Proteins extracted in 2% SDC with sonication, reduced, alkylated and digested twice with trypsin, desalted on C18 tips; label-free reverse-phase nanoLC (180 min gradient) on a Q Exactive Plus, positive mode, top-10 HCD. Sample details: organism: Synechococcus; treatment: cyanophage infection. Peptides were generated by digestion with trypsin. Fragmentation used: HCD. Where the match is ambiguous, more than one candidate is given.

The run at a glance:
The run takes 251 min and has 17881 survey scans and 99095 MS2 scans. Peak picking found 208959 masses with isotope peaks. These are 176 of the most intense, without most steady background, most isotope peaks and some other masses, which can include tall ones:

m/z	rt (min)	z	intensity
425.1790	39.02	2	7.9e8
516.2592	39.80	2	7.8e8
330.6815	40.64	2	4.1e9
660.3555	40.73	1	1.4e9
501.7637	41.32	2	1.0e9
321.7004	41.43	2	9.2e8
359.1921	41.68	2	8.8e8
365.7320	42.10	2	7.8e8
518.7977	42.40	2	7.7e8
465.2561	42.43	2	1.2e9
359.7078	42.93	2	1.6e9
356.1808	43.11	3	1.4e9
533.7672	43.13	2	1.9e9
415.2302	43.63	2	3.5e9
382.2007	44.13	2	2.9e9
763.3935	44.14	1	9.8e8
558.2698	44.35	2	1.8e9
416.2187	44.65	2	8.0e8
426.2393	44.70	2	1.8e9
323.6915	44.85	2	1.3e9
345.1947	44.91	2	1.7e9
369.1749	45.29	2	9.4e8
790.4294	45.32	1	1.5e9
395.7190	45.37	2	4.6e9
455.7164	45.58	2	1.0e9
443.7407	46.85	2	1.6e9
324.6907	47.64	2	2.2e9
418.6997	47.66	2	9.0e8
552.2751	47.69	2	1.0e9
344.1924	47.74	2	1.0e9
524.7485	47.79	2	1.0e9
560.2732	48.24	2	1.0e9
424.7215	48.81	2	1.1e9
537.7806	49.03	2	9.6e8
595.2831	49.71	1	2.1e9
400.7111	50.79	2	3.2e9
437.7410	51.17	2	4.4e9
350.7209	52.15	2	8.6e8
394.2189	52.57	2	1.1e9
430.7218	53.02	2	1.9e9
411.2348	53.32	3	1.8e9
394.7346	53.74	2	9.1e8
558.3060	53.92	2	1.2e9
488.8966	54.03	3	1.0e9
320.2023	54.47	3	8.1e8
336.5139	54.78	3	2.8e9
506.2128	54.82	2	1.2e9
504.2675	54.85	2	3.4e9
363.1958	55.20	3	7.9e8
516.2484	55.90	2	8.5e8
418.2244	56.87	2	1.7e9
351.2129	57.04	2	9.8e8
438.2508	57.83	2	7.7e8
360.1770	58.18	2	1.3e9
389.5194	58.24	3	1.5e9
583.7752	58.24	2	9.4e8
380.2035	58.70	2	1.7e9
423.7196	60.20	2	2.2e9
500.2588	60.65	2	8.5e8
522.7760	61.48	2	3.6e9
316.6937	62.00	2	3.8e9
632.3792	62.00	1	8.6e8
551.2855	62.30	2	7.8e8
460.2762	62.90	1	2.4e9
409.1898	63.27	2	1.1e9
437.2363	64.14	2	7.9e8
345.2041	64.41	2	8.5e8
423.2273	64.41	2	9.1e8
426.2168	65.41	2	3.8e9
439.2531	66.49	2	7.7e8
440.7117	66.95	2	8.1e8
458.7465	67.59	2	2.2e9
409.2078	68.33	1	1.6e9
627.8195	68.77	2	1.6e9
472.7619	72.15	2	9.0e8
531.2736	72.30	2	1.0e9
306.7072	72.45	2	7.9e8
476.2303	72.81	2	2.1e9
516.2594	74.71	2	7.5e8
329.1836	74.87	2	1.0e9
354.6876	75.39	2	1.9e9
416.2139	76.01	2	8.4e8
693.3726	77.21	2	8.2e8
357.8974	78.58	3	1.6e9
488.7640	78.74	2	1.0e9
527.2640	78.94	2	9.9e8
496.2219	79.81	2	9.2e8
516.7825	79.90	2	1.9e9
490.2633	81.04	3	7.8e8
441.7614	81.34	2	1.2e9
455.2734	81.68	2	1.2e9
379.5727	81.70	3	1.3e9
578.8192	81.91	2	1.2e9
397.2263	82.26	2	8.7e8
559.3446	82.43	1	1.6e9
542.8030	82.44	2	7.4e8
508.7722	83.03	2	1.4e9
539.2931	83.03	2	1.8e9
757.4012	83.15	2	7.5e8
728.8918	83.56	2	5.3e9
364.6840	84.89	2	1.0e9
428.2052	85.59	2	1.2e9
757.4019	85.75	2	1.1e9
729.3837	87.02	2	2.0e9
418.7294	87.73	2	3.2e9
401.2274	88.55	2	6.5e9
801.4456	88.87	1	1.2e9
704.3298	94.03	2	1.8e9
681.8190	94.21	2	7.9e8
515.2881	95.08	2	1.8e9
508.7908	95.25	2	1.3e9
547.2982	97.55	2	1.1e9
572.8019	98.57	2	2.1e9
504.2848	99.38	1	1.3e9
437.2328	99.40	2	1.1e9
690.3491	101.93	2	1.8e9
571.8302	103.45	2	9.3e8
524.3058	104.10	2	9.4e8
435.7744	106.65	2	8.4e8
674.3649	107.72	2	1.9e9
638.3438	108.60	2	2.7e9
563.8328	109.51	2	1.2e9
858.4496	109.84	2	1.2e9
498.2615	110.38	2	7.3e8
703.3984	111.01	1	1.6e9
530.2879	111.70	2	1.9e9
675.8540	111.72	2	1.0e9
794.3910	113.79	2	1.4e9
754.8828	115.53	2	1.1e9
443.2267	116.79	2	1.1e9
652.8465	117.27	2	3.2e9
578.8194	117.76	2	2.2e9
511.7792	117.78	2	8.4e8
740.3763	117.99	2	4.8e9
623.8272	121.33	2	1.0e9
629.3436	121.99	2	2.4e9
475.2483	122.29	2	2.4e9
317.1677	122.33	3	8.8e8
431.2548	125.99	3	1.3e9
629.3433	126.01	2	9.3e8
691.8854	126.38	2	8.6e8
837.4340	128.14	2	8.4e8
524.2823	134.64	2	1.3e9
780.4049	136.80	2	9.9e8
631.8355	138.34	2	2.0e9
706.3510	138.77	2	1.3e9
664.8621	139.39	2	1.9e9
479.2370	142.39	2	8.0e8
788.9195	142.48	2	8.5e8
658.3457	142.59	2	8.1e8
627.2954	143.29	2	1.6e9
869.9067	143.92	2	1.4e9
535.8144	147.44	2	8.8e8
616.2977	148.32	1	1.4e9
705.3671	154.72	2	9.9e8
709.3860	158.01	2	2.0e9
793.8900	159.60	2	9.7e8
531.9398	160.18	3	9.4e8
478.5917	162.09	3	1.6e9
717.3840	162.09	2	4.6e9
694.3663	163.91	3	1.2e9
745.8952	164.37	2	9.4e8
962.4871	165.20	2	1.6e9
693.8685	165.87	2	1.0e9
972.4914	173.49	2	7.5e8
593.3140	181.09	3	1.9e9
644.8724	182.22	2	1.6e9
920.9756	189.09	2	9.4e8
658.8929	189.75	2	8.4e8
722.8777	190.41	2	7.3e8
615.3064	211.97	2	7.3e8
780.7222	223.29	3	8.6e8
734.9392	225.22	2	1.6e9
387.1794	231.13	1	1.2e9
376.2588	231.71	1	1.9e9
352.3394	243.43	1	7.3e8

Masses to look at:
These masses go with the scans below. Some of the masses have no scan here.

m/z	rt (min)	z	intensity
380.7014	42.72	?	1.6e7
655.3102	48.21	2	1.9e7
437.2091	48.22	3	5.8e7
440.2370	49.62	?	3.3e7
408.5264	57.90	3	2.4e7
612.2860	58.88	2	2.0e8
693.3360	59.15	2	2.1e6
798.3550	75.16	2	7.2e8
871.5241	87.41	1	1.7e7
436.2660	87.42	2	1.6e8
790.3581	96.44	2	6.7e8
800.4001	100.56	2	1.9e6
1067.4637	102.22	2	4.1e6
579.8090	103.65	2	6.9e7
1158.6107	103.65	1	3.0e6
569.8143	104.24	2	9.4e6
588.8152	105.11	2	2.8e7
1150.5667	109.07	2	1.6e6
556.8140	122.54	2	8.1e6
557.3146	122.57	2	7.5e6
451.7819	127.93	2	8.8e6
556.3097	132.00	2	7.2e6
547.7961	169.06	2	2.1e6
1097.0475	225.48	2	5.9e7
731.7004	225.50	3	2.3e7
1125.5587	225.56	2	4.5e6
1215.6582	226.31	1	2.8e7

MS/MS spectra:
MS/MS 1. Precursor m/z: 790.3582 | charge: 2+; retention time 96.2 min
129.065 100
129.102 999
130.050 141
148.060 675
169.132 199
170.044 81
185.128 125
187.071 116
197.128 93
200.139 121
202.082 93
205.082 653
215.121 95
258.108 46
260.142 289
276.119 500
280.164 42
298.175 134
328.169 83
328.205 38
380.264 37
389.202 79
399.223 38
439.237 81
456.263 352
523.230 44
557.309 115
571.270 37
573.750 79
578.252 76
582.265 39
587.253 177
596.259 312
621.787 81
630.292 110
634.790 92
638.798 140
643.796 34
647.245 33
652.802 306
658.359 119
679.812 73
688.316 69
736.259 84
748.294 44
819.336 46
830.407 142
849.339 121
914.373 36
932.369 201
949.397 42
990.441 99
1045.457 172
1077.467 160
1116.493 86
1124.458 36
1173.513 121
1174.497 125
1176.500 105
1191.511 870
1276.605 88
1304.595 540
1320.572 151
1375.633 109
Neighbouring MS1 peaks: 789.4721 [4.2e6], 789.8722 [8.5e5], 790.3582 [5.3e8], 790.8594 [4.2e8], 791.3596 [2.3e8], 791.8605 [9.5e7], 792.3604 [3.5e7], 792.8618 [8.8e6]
Labelled peaks:
m/z 129.065: int. AG
m/z 130.050: y1-H2O
m/z 148.060: y1
m/z 169.132: int. PV-CO
m/z 185.128: int. IA
m/z 187.071: y2-H2O
m/z 197.128: int. PV
m/z 202.082: int. SN
m/z 205.082: y2
m/z 258.108: y3-H2O
m/z 260.142: b2
m/z 276.119: y3
m/z 280.164: int. PVT-H2O
m/z 298.175: int. PVT
m/z 328.169: int. MPV
m/z 389.202: y4
m/z 399.223: int. PVTT
m/z 439.237: b4-NH3
m/z 456.263: b4
m/z 557.309: b5
m/z 571.270: int. PVTTGD
m/z 587.253: b11-H2O(2+)
m/z 596.259: b11(2+)
m/z 643.796: b12-H2O(2+)
m/z 652.802: b12(2+)
m/z 658.359: b6
m/z 679.812: b13-NH3(2+)
m/z 688.316: b13(2+)
m/z 830.407: b8
m/z 990.441: b9
m/z 1077.467: b10
m/z 1124.458: y11
m/z 1191.511: b11
m/z 1276.605: a12
m/z 1304.595: b12
m/z 1320.572: y13
m/z 1375.633: b13
Match: KMPVTTGDC[Carbamidomethyl]SNIAGE
Probability correct: 0.99
Competing matches: none close

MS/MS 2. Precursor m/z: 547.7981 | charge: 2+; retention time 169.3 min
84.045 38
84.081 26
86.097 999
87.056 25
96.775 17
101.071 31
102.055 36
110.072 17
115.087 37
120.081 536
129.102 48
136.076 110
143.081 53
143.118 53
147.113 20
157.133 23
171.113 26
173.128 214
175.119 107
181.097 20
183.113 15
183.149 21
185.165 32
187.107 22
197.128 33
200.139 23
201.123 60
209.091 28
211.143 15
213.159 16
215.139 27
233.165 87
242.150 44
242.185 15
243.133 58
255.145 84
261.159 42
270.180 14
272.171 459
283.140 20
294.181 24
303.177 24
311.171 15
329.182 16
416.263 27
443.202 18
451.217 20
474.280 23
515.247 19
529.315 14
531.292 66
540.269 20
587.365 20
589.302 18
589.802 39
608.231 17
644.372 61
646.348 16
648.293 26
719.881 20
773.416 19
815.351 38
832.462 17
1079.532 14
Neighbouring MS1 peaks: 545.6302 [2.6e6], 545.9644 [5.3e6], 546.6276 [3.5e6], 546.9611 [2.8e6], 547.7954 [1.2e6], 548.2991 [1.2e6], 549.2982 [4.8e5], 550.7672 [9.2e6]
Labelled peaks:
m/z 84.045: a1
m/z 86.097: immonium L/I
m/z 101.071: immonium Q
m/z 102.055: immonium E
m/z 175.119: y1
m/z 181.097: a2
m/z 209.091: b2
m/z 294.181: a3
m/z 303.177: y2
m/z 416.263: y3
m/z 451.217: b4
m/z 531.292: y4
m/z 644.372: y5
m/z 773.416: y6
Match: [Gln->pyro-Glu]-QPLELDLQR
Probability correct: 0.99
Competing matches: none close

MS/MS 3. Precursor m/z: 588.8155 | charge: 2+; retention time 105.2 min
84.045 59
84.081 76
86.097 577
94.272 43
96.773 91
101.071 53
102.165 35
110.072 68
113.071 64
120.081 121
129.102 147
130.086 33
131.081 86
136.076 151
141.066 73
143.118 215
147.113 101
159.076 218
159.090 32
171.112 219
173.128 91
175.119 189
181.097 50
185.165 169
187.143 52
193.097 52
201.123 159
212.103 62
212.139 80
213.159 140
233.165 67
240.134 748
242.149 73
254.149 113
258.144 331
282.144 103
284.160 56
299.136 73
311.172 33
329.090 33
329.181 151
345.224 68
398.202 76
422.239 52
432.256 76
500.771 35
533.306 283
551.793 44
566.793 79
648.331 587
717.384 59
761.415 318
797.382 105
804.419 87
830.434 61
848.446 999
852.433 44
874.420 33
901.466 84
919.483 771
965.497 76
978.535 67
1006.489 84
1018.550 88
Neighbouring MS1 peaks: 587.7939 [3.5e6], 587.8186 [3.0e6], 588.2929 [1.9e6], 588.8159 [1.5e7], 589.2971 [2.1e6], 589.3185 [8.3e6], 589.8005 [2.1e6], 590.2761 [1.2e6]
Labelled peaks:
m/z 86.097: immonium L/I
m/z 131.081: a2
m/z 141.066: b2-H2O
m/z 143.118: int. VA-CO
m/z 159.076: b2
m/z 171.112: int. VA
m/z 173.128: int. TV-CO
m/z 175.119: y1
m/z 201.123: int. TV
m/z 240.134: b3-H2O
m/z 258.144: b3
m/z 311.172: b4-H2O
m/z 329.181: b4
m/z 345.224: y3
m/z 398.202: b5-H2O
m/z 432.256: y4
m/z 500.771: y10-H2O(2+)
m/z 533.306: y5
m/z 551.793: y11-NH3(2+)
m/z 648.331: y6
m/z 761.415: y7
m/z 830.434: y8-H2O
m/z 848.446: y8
m/z 901.466: y9-H2O
m/z 919.483: y9
m/z 1018.550: y10
Match: GTVASIDTSGIR
Probability correct: 0.99
Competing matches: none close

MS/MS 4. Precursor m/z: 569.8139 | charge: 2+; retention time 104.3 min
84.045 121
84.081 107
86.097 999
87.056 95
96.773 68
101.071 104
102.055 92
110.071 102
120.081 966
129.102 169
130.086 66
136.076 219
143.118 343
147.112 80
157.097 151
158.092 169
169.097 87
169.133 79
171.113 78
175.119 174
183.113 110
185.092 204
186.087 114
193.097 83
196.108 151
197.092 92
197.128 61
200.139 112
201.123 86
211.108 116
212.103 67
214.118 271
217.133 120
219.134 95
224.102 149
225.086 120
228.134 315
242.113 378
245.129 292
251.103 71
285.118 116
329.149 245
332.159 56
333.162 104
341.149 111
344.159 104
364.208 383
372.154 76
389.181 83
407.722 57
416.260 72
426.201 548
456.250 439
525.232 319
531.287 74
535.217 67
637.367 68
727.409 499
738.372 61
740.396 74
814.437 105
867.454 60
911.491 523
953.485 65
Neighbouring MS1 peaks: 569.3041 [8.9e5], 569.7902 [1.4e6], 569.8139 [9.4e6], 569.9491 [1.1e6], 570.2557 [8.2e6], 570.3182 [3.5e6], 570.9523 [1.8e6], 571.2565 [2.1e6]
Labelled peaks:
m/z 84.045: immonium Q-NH3
m/z 86.097: immonium L/I
m/z 87.056: immonium N
m/z 101.071: immonium Q
m/z 158.092: y1-NH3
m/z 175.119: y1
m/z 200.139: a2
m/z 211.108: b2-NH3
m/z 228.134: b2
m/z 364.208: y6(2+)
m/z 407.722: y7(2+)
m/z 416.260: y3
m/z 456.250: y8(2+)
m/z 531.287: y4
m/z 727.409: y6
m/z 814.437: y7
m/z 911.491: y8
Match: INPSPVDLQR
Probability correct: 0.99
Competing matches: none close

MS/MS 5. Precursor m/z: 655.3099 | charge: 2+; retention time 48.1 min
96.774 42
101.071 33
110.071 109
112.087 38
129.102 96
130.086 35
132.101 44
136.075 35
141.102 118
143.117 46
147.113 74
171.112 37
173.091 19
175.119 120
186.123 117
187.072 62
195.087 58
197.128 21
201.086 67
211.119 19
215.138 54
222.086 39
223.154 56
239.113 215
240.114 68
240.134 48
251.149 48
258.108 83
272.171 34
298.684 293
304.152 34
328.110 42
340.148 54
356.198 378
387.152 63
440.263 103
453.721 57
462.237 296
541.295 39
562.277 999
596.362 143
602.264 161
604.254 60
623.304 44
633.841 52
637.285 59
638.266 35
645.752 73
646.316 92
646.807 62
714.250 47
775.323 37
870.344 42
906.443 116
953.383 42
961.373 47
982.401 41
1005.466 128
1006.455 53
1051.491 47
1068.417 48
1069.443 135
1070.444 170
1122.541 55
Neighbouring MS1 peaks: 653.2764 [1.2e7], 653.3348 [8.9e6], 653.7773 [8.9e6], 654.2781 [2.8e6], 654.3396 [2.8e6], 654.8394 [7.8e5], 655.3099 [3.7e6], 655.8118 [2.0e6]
Labelled peaks:
m/z 112.087: immonium R-NH3
m/z 173.091: int. AE-CO
m/z 175.119: y1
m/z 187.072: b2
m/z 201.086: int. AE
m/z 258.108: b3
m/z 272.171: y2
m/z 356.198: y6(2+)
m/z 387.152: b4
m/z 440.263: y4
m/z 453.721: y8-NH3(2+)
m/z 462.237: y8(2+)
m/z 562.277: y10(2+)
m/z 596.362: y5
m/z 714.250: b7
m/z 906.443: y8-NH3
Match: ADAEPDDRPAPR
Probability correct: 0.99
Competing matches: none close

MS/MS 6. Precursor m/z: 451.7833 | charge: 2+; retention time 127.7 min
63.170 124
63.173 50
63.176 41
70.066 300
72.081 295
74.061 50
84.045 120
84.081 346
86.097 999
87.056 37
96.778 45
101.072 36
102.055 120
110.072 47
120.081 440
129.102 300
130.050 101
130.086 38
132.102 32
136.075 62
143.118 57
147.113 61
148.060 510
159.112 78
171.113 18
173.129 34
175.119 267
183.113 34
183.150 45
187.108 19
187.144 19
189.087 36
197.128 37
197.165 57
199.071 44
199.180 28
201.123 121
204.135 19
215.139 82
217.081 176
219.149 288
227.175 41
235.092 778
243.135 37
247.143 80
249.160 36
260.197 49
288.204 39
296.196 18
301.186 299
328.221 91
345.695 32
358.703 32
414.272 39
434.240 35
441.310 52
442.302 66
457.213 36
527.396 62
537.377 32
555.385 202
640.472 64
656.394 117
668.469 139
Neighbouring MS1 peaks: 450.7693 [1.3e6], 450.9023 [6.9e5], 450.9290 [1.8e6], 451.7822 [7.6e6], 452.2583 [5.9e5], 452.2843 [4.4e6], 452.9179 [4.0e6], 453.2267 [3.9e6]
Labelled peaks:
m/z 72.081: immonium V
m/z 74.061: immonium T
m/z 84.045: immonium E-H2O
m/z 84.081: immonium K-NH3
m/z 86.097: immonium L/I
m/z 102.055: immonium E
m/z 130.050: y1-H2O
m/z 148.060: y1
m/z 173.129: int. VT-CO
m/z 183.113: int. VT-H2O
m/z 187.144: int. TL-CO
m/z 197.128: int. TL-H2O
m/z 199.180: int. LL-CO
m/z 201.123: int. VT
m/z 215.139: int. TL
m/z 217.081: y2-H2O
m/z 227.175: int. LL
m/z 235.092: y2
m/z 328.221: int. TLL
m/z 441.310: int. TLLI
m/z 442.302: b4
m/z 537.377: b5-H2O
m/z 555.385: b5
m/z 640.472: a6
m/z 668.469: b6
Match: KVTLLISE
Probability correct: 0.95
Competing matches: none close

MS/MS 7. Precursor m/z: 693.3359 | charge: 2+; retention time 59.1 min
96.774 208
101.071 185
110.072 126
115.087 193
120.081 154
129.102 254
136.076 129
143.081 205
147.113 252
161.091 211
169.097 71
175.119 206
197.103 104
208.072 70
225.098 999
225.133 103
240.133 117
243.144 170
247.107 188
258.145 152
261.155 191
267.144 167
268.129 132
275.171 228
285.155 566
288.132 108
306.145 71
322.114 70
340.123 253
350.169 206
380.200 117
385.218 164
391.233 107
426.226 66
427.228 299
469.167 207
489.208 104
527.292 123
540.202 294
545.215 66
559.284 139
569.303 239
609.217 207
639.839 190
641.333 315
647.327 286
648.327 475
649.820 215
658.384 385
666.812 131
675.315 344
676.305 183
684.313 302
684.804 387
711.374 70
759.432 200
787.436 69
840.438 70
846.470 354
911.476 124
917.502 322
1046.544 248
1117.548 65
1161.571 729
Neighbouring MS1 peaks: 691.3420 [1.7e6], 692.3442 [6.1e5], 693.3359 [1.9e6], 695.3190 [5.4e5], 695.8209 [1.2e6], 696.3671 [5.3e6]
Labelled peaks:
m/z 110.072: immonium H
m/z 175.119: y1
m/z 197.103: a2
m/z 225.098: b2
m/z 322.114: b3-H2O
m/z 340.123: b3
m/z 469.167: b4
m/z 540.202: b5
m/z 609.217: b6-H2O
m/z 649.820: y12(2+)
m/z 658.384: y6
m/z 759.432: y7
m/z 846.470: y8
m/z 917.502: y9
m/z 1046.544: y10
m/z 1161.571: y11
Match: SHDEASTPTVVSR
Probability correct: 0.99
Competing matches: none close

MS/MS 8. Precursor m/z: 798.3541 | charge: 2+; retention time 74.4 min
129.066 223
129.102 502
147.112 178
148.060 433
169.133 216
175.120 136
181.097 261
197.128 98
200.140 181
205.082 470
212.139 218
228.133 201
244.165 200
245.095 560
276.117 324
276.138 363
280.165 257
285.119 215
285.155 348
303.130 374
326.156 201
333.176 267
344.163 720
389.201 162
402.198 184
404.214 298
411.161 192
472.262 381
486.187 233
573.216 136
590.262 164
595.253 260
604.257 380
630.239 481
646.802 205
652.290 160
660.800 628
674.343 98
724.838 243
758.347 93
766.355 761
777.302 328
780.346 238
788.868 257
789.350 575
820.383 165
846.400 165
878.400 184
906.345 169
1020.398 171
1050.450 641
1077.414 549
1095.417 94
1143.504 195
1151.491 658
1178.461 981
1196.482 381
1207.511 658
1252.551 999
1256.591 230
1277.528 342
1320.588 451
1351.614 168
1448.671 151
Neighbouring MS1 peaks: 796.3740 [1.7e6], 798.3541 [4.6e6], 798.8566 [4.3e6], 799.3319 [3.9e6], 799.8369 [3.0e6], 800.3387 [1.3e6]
Against scan 1, this peptide measures about 15.99 Da heavier. Recurring here: scan 1's y1, y2, y3 and y4. Moved by the same mass, divided by the ion's charge: that scan's b4 to 472.262, b6 to 674.343, b8 to 846.400, b11 to 1207.511, b11(2+) to 604.257.
Labelled peaks:
m/z 148.060: y1
m/z 205.082: y2
m/z 276.117: y3
m/z 344.163: int. MP[Oxidation]V
m/z 389.201: y4
m/z 472.262: b4
m/z 595.253: b11-H2O(2+)
m/z 604.257: b11(2+)
m/z 652.290: b12-NH3(2+)
m/z 660.800: b12(2+)
m/z 674.343: b6
m/z 724.838: b14(2+)
m/z 789.350: precursor-H2O(2+)
m/z 846.400: b8
m/z 1207.511: b11
m/z 1320.588: b12
m/z 1448.671: b14
Match: KMP[Oxidation]VTTGDC[Carbamidomethyl]SNIAGE
Probability correct: 0.90
Competing matches: KM[Oxidation]PVTTGDC[Carbamidomethyl]SNIAGE, probability 0.10

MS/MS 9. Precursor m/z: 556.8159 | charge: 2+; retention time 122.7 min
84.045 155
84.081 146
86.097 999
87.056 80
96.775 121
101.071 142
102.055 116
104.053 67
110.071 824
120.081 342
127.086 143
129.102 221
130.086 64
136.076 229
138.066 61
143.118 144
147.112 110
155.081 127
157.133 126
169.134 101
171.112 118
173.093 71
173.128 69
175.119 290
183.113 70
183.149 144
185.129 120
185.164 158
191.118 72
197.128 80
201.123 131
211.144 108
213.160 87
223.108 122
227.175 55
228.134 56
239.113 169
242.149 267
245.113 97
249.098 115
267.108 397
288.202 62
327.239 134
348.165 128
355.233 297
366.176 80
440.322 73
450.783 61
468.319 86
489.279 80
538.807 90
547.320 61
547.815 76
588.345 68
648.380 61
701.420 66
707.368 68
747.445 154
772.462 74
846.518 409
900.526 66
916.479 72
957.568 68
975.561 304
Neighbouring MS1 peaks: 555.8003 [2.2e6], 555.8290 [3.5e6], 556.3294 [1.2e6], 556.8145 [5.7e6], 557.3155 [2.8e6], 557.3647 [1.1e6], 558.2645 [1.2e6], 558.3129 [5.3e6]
Labelled peaks:
m/z 84.045: immonium E-H2O
m/z 86.097: immonium L/I
m/z 87.056: immonium N
m/z 102.055: immonium E
m/z 110.071: immonium H
m/z 120.081: immonium F
m/z 175.119: y1
m/z 185.164: int. VL-CO
m/z 213.160: int. VL
m/z 239.113: a2
m/z 249.098: b2-H2O
m/z 267.108: b2
m/z 288.202: y2
m/z 348.165: b3-H2O
m/z 366.176: b3
m/z 648.380: y5
m/z 747.445: y6
m/z 846.518: y7
m/z 975.561: y8
Match: HEVVNFVLR
Probability correct: 0.99
Competing matches: none close

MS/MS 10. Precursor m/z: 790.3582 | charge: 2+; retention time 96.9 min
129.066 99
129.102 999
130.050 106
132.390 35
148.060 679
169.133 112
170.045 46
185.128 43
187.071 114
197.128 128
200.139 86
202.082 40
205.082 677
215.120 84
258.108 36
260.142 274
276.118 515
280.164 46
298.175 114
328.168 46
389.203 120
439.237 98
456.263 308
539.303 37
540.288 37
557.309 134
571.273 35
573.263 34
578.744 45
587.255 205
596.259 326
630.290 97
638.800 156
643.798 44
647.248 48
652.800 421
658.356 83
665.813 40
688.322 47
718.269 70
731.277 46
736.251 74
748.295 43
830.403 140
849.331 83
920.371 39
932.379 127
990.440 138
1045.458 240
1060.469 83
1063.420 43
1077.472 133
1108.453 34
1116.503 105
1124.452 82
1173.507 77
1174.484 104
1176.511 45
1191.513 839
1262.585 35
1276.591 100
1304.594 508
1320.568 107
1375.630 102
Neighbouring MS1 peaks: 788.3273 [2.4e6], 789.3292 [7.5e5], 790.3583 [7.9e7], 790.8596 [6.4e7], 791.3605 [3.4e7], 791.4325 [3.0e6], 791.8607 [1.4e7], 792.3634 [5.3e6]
Same precursor as scan 1. The peaks in common include that scan's b13, b13(2+), y1, y2, y3, y4, y11 and y13.
Labelled peaks:
m/z 129.066: int. AG
m/z 130.050: y1-H2O
m/z 148.060: y1
m/z 169.133: int. PV-CO
m/z 185.128: int. IA
m/z 187.071: y2-H2O
m/z 197.128: int. PV
m/z 202.082: int. SN
m/z 205.082: y2
m/z 258.108: y3-H2O
m/z 260.142: b2
m/z 276.118: y3
m/z 280.164: int. PVT-H2O
m/z 298.175: int. PVT
m/z 328.168: int. MPV
m/z 389.203: y4
m/z 439.237: b4-NH3
m/z 456.263: b4
m/z 539.303: b5-H2O
m/z 540.288: b5-NH3
m/z 557.309: b5
m/z 571.273: int. PVTTGD
m/z 587.255: b11-H2O(2+)
m/z 596.259: b11(2+)
m/z 643.798: b12-H2O(2+)
m/z 652.800: b12(2+)
m/z 658.356: b6
m/z 688.322: b13(2+)
m/z 830.403: b8
m/z 990.440: b9
m/z 1077.472: b10
m/z 1124.452: y11
m/z 1173.507: b11-H2O
m/z 1174.484: b11-NH3
m/z 1191.513: b11
m/z 1304.594: b12
m/z 1320.568: y13
m/z 1375.630: b13
Match: KMPVTTGDC[Carbamidomethyl]SNIAGE
Probability correct: 0.99
Competing matches: none close

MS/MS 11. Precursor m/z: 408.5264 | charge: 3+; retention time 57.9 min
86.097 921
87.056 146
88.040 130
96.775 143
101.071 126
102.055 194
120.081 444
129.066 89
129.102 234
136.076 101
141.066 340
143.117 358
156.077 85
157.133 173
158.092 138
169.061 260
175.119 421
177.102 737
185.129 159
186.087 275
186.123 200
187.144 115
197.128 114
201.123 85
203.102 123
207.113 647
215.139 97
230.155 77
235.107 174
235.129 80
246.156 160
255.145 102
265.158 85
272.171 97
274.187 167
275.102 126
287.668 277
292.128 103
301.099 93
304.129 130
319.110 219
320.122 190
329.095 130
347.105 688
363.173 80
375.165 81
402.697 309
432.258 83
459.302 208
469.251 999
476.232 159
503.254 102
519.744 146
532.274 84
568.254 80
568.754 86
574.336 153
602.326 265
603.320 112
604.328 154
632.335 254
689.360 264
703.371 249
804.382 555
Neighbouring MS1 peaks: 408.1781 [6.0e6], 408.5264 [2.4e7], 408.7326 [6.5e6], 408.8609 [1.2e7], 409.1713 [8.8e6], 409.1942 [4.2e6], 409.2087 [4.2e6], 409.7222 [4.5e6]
Labelled peaks:
m/z 87.056: immonium N
m/z 88.040: immonium D
m/z 120.081: immonium F
m/z 158.092: a2
m/z 169.061: b2-NH3
m/z 175.119: y1
m/z 186.087: b2
m/z 230.155: y3(2+)
m/z 274.187: y2
m/z 287.668: y4(2+)
m/z 402.697: y6(2+)
m/z 459.302: y3
m/z 476.232: y7(2+)
m/z 519.744: y8(2+)
m/z 568.254: y9-NH3(2+)
m/z 568.754: y9-NH3(2+) 13C
m/z 574.336: y4
m/z 689.360: y5
m/z 804.382: y6
Match: ANSFDDDK[Carbamidomethyl]VR
Probability correct: 0.90
Competing matches: none close

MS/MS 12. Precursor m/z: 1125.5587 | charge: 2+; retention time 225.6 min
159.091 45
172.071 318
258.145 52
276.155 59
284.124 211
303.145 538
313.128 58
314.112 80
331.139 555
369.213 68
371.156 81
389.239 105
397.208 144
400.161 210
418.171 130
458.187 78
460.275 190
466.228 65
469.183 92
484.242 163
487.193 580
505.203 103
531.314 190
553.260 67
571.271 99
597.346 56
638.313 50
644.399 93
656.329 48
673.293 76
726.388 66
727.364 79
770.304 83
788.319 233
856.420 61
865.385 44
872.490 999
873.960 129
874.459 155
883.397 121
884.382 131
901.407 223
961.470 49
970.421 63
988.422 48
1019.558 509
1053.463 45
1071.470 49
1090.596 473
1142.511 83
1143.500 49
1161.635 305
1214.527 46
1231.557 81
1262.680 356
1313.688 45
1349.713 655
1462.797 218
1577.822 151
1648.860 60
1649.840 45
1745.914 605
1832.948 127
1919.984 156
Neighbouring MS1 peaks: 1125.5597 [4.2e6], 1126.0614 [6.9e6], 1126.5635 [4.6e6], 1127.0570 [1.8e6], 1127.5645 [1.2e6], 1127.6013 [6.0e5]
Labelled peaks: no ion series assigned
Match: no reliable match

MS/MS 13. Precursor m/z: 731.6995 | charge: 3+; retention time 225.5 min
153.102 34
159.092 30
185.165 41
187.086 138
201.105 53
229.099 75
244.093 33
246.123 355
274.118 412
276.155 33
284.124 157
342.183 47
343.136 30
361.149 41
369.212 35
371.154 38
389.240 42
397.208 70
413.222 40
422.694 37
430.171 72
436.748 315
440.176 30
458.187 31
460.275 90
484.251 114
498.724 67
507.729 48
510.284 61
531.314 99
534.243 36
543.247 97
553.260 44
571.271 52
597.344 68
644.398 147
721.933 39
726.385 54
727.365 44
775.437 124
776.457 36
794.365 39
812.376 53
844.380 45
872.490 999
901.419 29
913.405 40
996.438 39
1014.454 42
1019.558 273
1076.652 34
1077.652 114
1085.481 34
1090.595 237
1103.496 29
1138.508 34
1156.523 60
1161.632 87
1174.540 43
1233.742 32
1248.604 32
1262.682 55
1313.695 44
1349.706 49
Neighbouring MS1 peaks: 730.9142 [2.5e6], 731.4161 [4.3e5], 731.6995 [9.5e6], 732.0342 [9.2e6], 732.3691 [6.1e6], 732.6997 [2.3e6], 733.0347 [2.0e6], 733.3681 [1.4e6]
Labelled peaks:
m/z 159.092: immonium W
m/z 201.105: int. PM-CO
m/z 229.099: int. PM
m/z 246.123: a2
m/z 274.118: b2
m/z 276.155: y2
m/z 284.124: int. PAD
m/z 342.183: int. PML
m/z 343.136: b3-H2O
m/z 361.149: b3
m/z 371.154: int. SPAD
m/z 389.240: y3
m/z 397.208: int. PADL
m/z 413.222: int. PMLA
m/z 430.171: b4-H2O
m/z 436.748: y8(2+)
m/z 460.275: y4
m/z 510.284: y9(2+)
m/z 531.314: y5
m/z 597.344: int. PMLAAL
m/z 644.398: y6
m/z 775.437: y7
m/z 844.380: b8
m/z 872.490: y8
m/z 913.405: b9-H2O
m/z 1014.454: b10-H2O
m/z 1019.558: y9
m/z 1085.481: b11-H2O
m/z 1090.595: y10
m/z 1103.496: b11
m/z 1156.523: b12-H2O
m/z 1161.632: y11
m/z 1174.540: b12
m/z 1262.682: y12
m/z 1349.706: y13
Match: SWSSPADLSTAAFPMLAALEK
Probability correct: 0.99
Competing matches: none close

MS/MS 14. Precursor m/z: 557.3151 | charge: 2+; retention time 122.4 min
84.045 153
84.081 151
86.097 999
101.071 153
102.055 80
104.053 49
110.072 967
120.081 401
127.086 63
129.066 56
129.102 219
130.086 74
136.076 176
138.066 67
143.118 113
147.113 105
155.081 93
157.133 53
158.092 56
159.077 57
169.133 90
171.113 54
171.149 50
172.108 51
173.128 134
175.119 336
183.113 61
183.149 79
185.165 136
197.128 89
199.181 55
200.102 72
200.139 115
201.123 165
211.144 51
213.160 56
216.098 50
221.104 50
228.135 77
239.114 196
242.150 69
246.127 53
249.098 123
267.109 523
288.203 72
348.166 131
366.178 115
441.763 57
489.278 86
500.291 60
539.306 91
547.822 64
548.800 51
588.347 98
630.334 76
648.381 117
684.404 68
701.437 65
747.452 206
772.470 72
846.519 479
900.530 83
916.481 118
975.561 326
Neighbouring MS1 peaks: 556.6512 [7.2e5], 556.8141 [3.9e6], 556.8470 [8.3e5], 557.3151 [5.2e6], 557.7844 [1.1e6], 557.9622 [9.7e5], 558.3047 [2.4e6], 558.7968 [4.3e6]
Labelled peaks:
m/z 84.045: immonium E-H2O
m/z 86.097: immonium L/I
m/z 102.055: immonium E
m/z 110.072: immonium H
m/z 120.081: immonium F
m/z 158.092: y1-NH3
m/z 175.119: y1
m/z 185.165: int. VL-CO
m/z 213.160: int. VL
m/z 239.114: a2
m/z 249.098: b2-H2O
m/z 267.109: b2
m/z 288.203: y2
m/z 348.166: b3-H2O
m/z 366.178: b3
m/z 648.381: y5
m/z 747.452: y6
m/z 846.519: y7
m/z 975.561: y8
Match: HEVVNFVLR via the M+1 peak
Probability correct: 0.99
Competing matches: none close

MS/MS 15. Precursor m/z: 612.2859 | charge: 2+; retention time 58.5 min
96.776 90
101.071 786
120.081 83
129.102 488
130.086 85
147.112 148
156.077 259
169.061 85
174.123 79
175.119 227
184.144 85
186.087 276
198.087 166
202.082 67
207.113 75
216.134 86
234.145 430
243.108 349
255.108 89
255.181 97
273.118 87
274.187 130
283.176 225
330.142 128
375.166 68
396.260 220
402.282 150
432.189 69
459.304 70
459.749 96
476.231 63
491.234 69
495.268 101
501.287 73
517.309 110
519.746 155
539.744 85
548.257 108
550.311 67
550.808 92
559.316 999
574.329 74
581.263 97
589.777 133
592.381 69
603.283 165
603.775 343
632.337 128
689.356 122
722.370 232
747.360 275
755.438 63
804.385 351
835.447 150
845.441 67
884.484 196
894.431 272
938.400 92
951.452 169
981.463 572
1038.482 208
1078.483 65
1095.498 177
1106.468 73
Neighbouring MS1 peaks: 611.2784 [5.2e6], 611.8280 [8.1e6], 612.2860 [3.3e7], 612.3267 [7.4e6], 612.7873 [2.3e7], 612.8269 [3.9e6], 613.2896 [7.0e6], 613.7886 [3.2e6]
Labelled peaks:
m/z 120.081: immonium F
m/z 169.061: b2-NH3
m/z 175.119: y1
m/z 186.087: b2
m/z 255.108: b3-H2O
m/z 273.118: b3
m/z 274.187: y2
m/z 459.304: y3
m/z 476.231: y7(2+)
m/z 519.746: y8(2+)
m/z 574.329: y4
m/z 603.283: precursor-H2O(2+)
m/z 603.775: precursor-NH3(2+)
m/z 689.356: y5
m/z 804.385: y6
m/z 951.452: y7
m/z 1038.482: y8
Match: ANSFDDDK[Carbamidomethyl]VR
Probability correct: 0.25
Competing matches: ANSFDD[Carbamidomethyl]DKVR, probability 0.10; ANSFDDD[Carbamidomethyl]KVR, probability 0.10; [Carbamidomethyl]-ANSFDDDKVR, probability 0.10

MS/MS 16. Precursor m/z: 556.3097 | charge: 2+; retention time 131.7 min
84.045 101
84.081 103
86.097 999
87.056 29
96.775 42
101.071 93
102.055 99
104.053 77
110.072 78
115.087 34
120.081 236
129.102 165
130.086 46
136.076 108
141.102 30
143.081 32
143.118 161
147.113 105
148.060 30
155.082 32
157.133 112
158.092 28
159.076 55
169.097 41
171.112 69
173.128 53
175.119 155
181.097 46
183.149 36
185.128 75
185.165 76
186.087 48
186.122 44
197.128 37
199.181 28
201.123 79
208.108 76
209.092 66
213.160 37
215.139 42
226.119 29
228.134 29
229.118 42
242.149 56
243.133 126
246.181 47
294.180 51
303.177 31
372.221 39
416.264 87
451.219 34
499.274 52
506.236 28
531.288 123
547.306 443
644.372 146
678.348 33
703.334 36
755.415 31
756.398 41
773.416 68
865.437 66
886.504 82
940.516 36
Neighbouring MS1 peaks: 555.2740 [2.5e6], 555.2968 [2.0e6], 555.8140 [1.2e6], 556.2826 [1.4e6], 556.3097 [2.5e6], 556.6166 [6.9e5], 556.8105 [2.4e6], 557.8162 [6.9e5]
Relative to scan 2, the neutral mass is about 17.02 Da heavier. The peaks in common include that scan's y1, y2, y3, y4, y5 and y6. Shifted by that mass: scan 2's b2 to 226.119.
Labelled peaks:
m/z 84.045: immonium E-H2O
m/z 86.097: immonium L/I
m/z 101.071: a1
m/z 102.055: immonium E
m/z 158.092: y1-NH3
m/z 175.119: y1
m/z 201.123: int. LD-CO
m/z 208.108: b2-H2O
m/z 209.092: b2-NH3
m/z 215.139: int. LE-CO
m/z 226.119: b2
m/z 229.118: int. LD
m/z 242.149: int. LQ
m/z 243.133: int. LE
m/z 303.177: y2
m/z 416.264: y3
m/z 451.219: b4-NH3
m/z 531.288: y4
m/z 547.306: precursor-H2O(2+)
m/z 644.372: y5
m/z 678.348: b6-H2O
m/z 773.416: y6
m/z 886.504: y7
Match: QPLELDLQR
Probability correct: 0.99
Competing matches: none close

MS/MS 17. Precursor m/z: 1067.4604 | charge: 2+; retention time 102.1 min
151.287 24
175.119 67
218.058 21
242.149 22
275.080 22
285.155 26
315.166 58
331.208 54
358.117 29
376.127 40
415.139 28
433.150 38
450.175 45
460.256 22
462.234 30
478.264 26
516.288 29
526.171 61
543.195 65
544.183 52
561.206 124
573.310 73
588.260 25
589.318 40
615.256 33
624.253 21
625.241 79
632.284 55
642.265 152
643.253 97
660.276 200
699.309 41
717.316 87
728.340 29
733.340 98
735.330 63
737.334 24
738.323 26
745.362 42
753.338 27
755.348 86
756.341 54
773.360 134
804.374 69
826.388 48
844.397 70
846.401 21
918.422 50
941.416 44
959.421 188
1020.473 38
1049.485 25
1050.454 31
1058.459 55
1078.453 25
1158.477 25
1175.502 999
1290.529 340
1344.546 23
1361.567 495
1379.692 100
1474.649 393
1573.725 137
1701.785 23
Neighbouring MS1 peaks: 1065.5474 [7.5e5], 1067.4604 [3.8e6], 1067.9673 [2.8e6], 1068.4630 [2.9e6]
Labelled peaks:
m/z 175.119: y1
m/z 218.058: b2
m/z 275.080: b3
m/z 285.155: int. GQV
m/z 331.208: y3
m/z 358.117: b4-H2O
m/z 376.127: b4
m/z 415.139: b5-H2O
m/z 433.150: b5
m/z 516.288: y5
m/z 543.195: b6-H2O
m/z 544.183: b6-NH3
m/z 561.206: b6
m/z 573.310: y6
m/z 588.260: y11(2+)
m/z 632.284: a7
m/z 642.265: b7-H2O
m/z 643.253: b7-NH3
m/z 660.276: b7
m/z 733.340: y7
m/z 745.362: a8
m/z 755.348: b8-H2O
m/z 773.360: b8
m/z 804.374: y8
m/z 826.388: b9-H2O
m/z 844.397: b9
m/z 918.422: y9
m/z 941.416: b10-H2O
m/z 959.421: b10
m/z 1058.459: precursor-H2O(2+)
m/z 1078.453: y10
m/z 1158.477: y11-NH3
m/z 1175.502: y11
m/z 1290.529: y12
m/z 1344.546: y13-NH3
m/z 1361.567: y13
m/z 1474.649: y14
m/z 1573.725: y15
m/z 1701.785: y16
Match: C[Carbamidomethyl]GGTGQVIADPC[Carbamidomethyl]NAC[Carbamidomethyl]GGQGVR
Probability correct: 0.99
Competing matches: none close

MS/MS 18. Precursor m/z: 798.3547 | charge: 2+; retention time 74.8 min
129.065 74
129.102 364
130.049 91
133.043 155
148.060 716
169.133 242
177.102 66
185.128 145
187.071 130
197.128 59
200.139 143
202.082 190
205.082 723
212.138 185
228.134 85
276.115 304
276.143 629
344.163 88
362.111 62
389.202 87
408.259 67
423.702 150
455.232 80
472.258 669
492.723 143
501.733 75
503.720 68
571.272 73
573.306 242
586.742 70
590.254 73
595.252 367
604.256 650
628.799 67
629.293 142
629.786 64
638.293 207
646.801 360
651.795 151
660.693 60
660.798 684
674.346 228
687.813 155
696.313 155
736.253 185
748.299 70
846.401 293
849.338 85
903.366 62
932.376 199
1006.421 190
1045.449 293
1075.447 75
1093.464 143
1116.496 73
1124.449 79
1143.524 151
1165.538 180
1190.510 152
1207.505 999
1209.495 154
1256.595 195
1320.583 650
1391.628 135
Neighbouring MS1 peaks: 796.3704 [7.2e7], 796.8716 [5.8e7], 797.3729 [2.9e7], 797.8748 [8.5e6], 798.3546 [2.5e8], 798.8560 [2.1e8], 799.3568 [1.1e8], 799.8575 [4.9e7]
Same precursor as scan 8 and at about the same time. Shared peaks include scan 8's b11, b11(2+), b12, b12(2+), y1, y2, y3 and y4.
Labelled peaks:
m/z 129.065: int. AG
m/z 130.049: y1-H2O
m/z 133.043: immonium C(cam)
m/z 148.060: y1
m/z 185.128: int. IA
m/z 187.071: y2-H2O
m/z 200.139: int. NI-CO
m/z 202.082: int. SN
m/z 205.082: y2
m/z 228.134: int. NI
m/z 276.115: y3
m/z 344.163: int. MP[Oxidation]V
m/z 362.111: int. C[Carbamidomethyl]SN
m/z 389.202: y4
m/z 423.702: b8(2+)
m/z 455.232: b4-NH3
m/z 472.258: b4
m/z 503.720: b9(2+)
m/z 573.306: b5
m/z 595.252: b11-H2O(2+)
m/z 604.256: b11(2+)
m/z 651.795: b12-H2O(2+)
m/z 660.798: b12(2+)
m/z 674.346: b6
m/z 696.313: b13(2+)
m/z 846.401: b8
m/z 1075.447: b10-H2O
m/z 1093.464: b10
m/z 1124.449: y11
m/z 1207.505: b11
m/z 1320.583: b12
m/z 1391.628: b13
Match: KMP[Oxidation]VTTGDC[Carbamidomethyl]SNIAGE
Probability correct: 0.95
Competing matches: none close

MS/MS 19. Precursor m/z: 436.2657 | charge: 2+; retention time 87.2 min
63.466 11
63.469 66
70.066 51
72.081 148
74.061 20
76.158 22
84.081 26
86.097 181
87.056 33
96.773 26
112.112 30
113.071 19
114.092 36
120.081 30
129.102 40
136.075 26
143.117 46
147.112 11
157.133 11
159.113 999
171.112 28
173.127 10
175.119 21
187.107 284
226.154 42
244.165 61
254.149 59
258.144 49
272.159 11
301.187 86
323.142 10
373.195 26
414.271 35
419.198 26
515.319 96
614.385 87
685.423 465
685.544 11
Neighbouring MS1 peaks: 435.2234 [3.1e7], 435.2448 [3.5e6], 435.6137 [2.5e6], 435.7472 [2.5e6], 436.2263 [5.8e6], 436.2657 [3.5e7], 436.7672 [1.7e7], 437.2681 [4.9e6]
Labelled peaks:
m/z 70.066: immonium P
m/z 72.081: immonium V
m/z 74.061: immonium T
m/z 84.081: immonium K-NH3
m/z 86.097: immonium L/I
m/z 129.102: y1-H2O
m/z 143.117: int. VA-CO
m/z 147.112: y1
m/z 159.113: a2
m/z 171.112: int. VA
m/z 187.107: b2
m/z 226.154: y2-H2O
m/z 244.165: y2
m/z 254.149: int. AVT-H2O
m/z 258.144: b3
m/z 272.159: int. AVT
m/z 301.187: y3
m/z 414.271: y4
m/z 515.319: y5
m/z 614.385: y6
m/z 685.423: y7
Match: SVAVTLGPK
Probability correct: 0.99
Competing matches: none close

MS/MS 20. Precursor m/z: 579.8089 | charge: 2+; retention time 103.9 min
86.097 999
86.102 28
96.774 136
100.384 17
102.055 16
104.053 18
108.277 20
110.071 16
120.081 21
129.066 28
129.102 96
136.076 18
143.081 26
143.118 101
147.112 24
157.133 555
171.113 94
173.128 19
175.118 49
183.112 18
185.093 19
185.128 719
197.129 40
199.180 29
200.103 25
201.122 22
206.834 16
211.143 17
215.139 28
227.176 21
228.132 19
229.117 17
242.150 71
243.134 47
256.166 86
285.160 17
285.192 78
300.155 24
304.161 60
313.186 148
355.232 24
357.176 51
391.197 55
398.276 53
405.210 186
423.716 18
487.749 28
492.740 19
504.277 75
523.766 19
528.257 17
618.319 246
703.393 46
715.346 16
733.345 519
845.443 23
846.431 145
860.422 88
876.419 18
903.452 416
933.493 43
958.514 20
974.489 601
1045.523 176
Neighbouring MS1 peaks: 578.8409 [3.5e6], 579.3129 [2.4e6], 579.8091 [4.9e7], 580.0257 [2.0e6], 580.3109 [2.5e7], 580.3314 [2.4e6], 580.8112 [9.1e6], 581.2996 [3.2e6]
Labelled peaks:
m/z 86.097: immonium L/I
m/z 102.055: immonium E
m/z 129.066: int. AG
m/z 143.081: int. AA
m/z 143.118: int. GL-CO
m/z 157.133: a2
m/z 171.113: int. GL
m/z 173.128: int. VT-CO
m/z 183.112: int. VT-H2O
m/z 185.128: b2
m/z 200.103: int. AAG
m/z 201.122: int. VT
m/z 229.117: int. LD
m/z 242.150: int. AGL
m/z 256.166: b3
m/z 285.192: a4
m/z 304.161: y2
m/z 313.186: b4
m/z 357.176: int. AGLD
m/z 405.210: y3
m/z 423.716: y7(2+)
m/z 487.749: y9(2+)
m/z 504.277: y4
m/z 618.319: y5
m/z 733.345: y6
m/z 846.431: y7
m/z 903.452: y8
m/z 974.489: y9
m/z 1045.523: y10
Match: LAAGLDNVTRE
Probability correct: 0.99
Competing matches: none close

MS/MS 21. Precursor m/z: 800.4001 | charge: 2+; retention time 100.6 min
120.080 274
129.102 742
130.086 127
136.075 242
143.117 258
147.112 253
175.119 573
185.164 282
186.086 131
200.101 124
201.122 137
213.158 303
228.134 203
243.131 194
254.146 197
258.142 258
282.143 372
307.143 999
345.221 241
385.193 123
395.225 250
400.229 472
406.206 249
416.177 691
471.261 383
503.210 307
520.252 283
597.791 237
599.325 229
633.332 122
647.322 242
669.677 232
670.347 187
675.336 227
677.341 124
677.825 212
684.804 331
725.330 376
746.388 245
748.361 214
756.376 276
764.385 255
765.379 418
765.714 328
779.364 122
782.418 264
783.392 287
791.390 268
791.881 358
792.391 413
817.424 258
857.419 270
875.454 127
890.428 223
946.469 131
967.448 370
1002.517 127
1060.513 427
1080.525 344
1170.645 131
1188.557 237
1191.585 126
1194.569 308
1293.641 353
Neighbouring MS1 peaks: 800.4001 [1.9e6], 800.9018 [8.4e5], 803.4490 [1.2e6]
Labelled peaks:
m/z 129.102: y1-H2O
m/z 130.086: y1-NH3
m/z 147.112: y1
m/z 307.143: y2
m/z 385.193: b3
m/z 406.206: y3
m/z 520.252: y4
m/z 597.791: b10(2+)
m/z 633.332: y5
m/z 647.322: b11(2+)
m/z 677.341: y11-H2O(2+)
m/z 677.825: y11-NH3(2+)
m/z 725.330: b6
m/z 791.390: precursor-H2O(2+)
m/z 791.881: precursor-NH3(2+)
m/z 875.454: y7
m/z 967.448: b8
m/z 1080.525: b9
m/z 1194.569: b10
m/z 1293.641: b11
Match: NNRPQDLEINVC[Carbamidomethyl]K
Probability correct: 0.99
Competing matches: none close

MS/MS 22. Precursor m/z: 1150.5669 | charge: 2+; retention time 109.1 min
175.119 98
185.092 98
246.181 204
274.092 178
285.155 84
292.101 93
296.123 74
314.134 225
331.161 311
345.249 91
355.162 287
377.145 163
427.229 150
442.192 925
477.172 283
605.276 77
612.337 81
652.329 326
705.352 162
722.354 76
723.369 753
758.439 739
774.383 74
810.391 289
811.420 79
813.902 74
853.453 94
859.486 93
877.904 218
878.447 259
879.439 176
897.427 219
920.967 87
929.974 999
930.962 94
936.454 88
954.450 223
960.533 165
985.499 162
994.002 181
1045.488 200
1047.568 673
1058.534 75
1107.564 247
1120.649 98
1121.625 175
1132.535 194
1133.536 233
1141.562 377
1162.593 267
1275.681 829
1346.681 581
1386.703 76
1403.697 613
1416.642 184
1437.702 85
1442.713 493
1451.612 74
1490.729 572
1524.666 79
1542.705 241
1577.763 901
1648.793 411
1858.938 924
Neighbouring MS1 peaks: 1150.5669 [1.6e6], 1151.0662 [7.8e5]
Labelled peaks:
m/z 185.092: b2
m/z 246.181: y2
m/z 296.123: b3-H2O
m/z 314.134: b3
m/z 345.249: y3
m/z 355.162: int. PEQ
m/z 442.192: b4
m/z 612.337: int. PNTTVV
m/z 652.329: b6
m/z 705.352: b7-H2O
m/z 723.369: b7
m/z 758.439: y7
m/z 810.391: b8
m/z 859.486: y8
m/z 897.427: b9
m/z 920.967: y19-H2O(2+)
m/z 929.974: y19(2+)
m/z 954.450: b10
m/z 960.533: y9
m/z 994.002: y20(2+)
m/z 1047.568: y10
m/z 1141.562: precursor-H2O(2+)
m/z 1162.593: y11
m/z 1346.681: y13
m/z 1403.697: y14
m/z 1490.729: y15
m/z 1524.666: b16-H2O
m/z 1577.763: y16
m/z 1648.793: y17
m/z 1858.938: y19
Match: SPEQPLASSGPSN[Deamidated]STTPNTTVVK
Probability correct: 0.99
Competing matches: none close

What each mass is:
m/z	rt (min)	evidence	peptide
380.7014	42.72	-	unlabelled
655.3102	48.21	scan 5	ADAEPDDRPAPR
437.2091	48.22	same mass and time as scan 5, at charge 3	ADAEPDDRPAPR
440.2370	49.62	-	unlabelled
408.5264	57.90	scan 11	ANSFDDDK[Carbamidomethyl]VR
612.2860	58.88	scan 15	ANSFDDDK[Carbamidomethyl]VR (only a guess)
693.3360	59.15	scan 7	SHDEASTPTVVSR
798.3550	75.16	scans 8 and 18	KMP[Oxidation]VTTGDC[Carbamidomethyl]SNIAGE
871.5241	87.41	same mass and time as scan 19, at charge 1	SVAVTLGPK
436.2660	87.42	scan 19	SVAVTLGPK
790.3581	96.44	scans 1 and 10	KMPVTTGDC[Carbamidomethyl]SNIAGE
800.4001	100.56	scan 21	NNRPQDLEINVC[Carbamidomethyl]K
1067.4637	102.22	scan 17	C[Carbamidomethyl]GGTGQVIADPC[Carbamidomethyl]NAC[Carbamidomethyl]GGQGVR
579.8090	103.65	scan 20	LAAGLDNVTRE
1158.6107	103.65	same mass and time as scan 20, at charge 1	LAAGLDNVTRE
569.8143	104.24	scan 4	INPSPVDLQR
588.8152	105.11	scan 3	GTVASIDTSGIR
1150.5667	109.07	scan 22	SPEQPLASSGPSN[Deamidated]STTPNTTVVK
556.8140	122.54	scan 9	HEVVNFVLR
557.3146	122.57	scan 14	HEVVNFVLR via the M+1 peak
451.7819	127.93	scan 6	KVTLLISE
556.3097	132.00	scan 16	QPLELDLQR
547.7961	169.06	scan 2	[Gln->pyro-Glu]-QPLELDLQR
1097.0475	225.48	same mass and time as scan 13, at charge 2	SWSSPADLSTAAFPMLAALEK
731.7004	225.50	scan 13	SWSSPADLSTAAFPMLAALEK
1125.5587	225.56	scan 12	unlabelled
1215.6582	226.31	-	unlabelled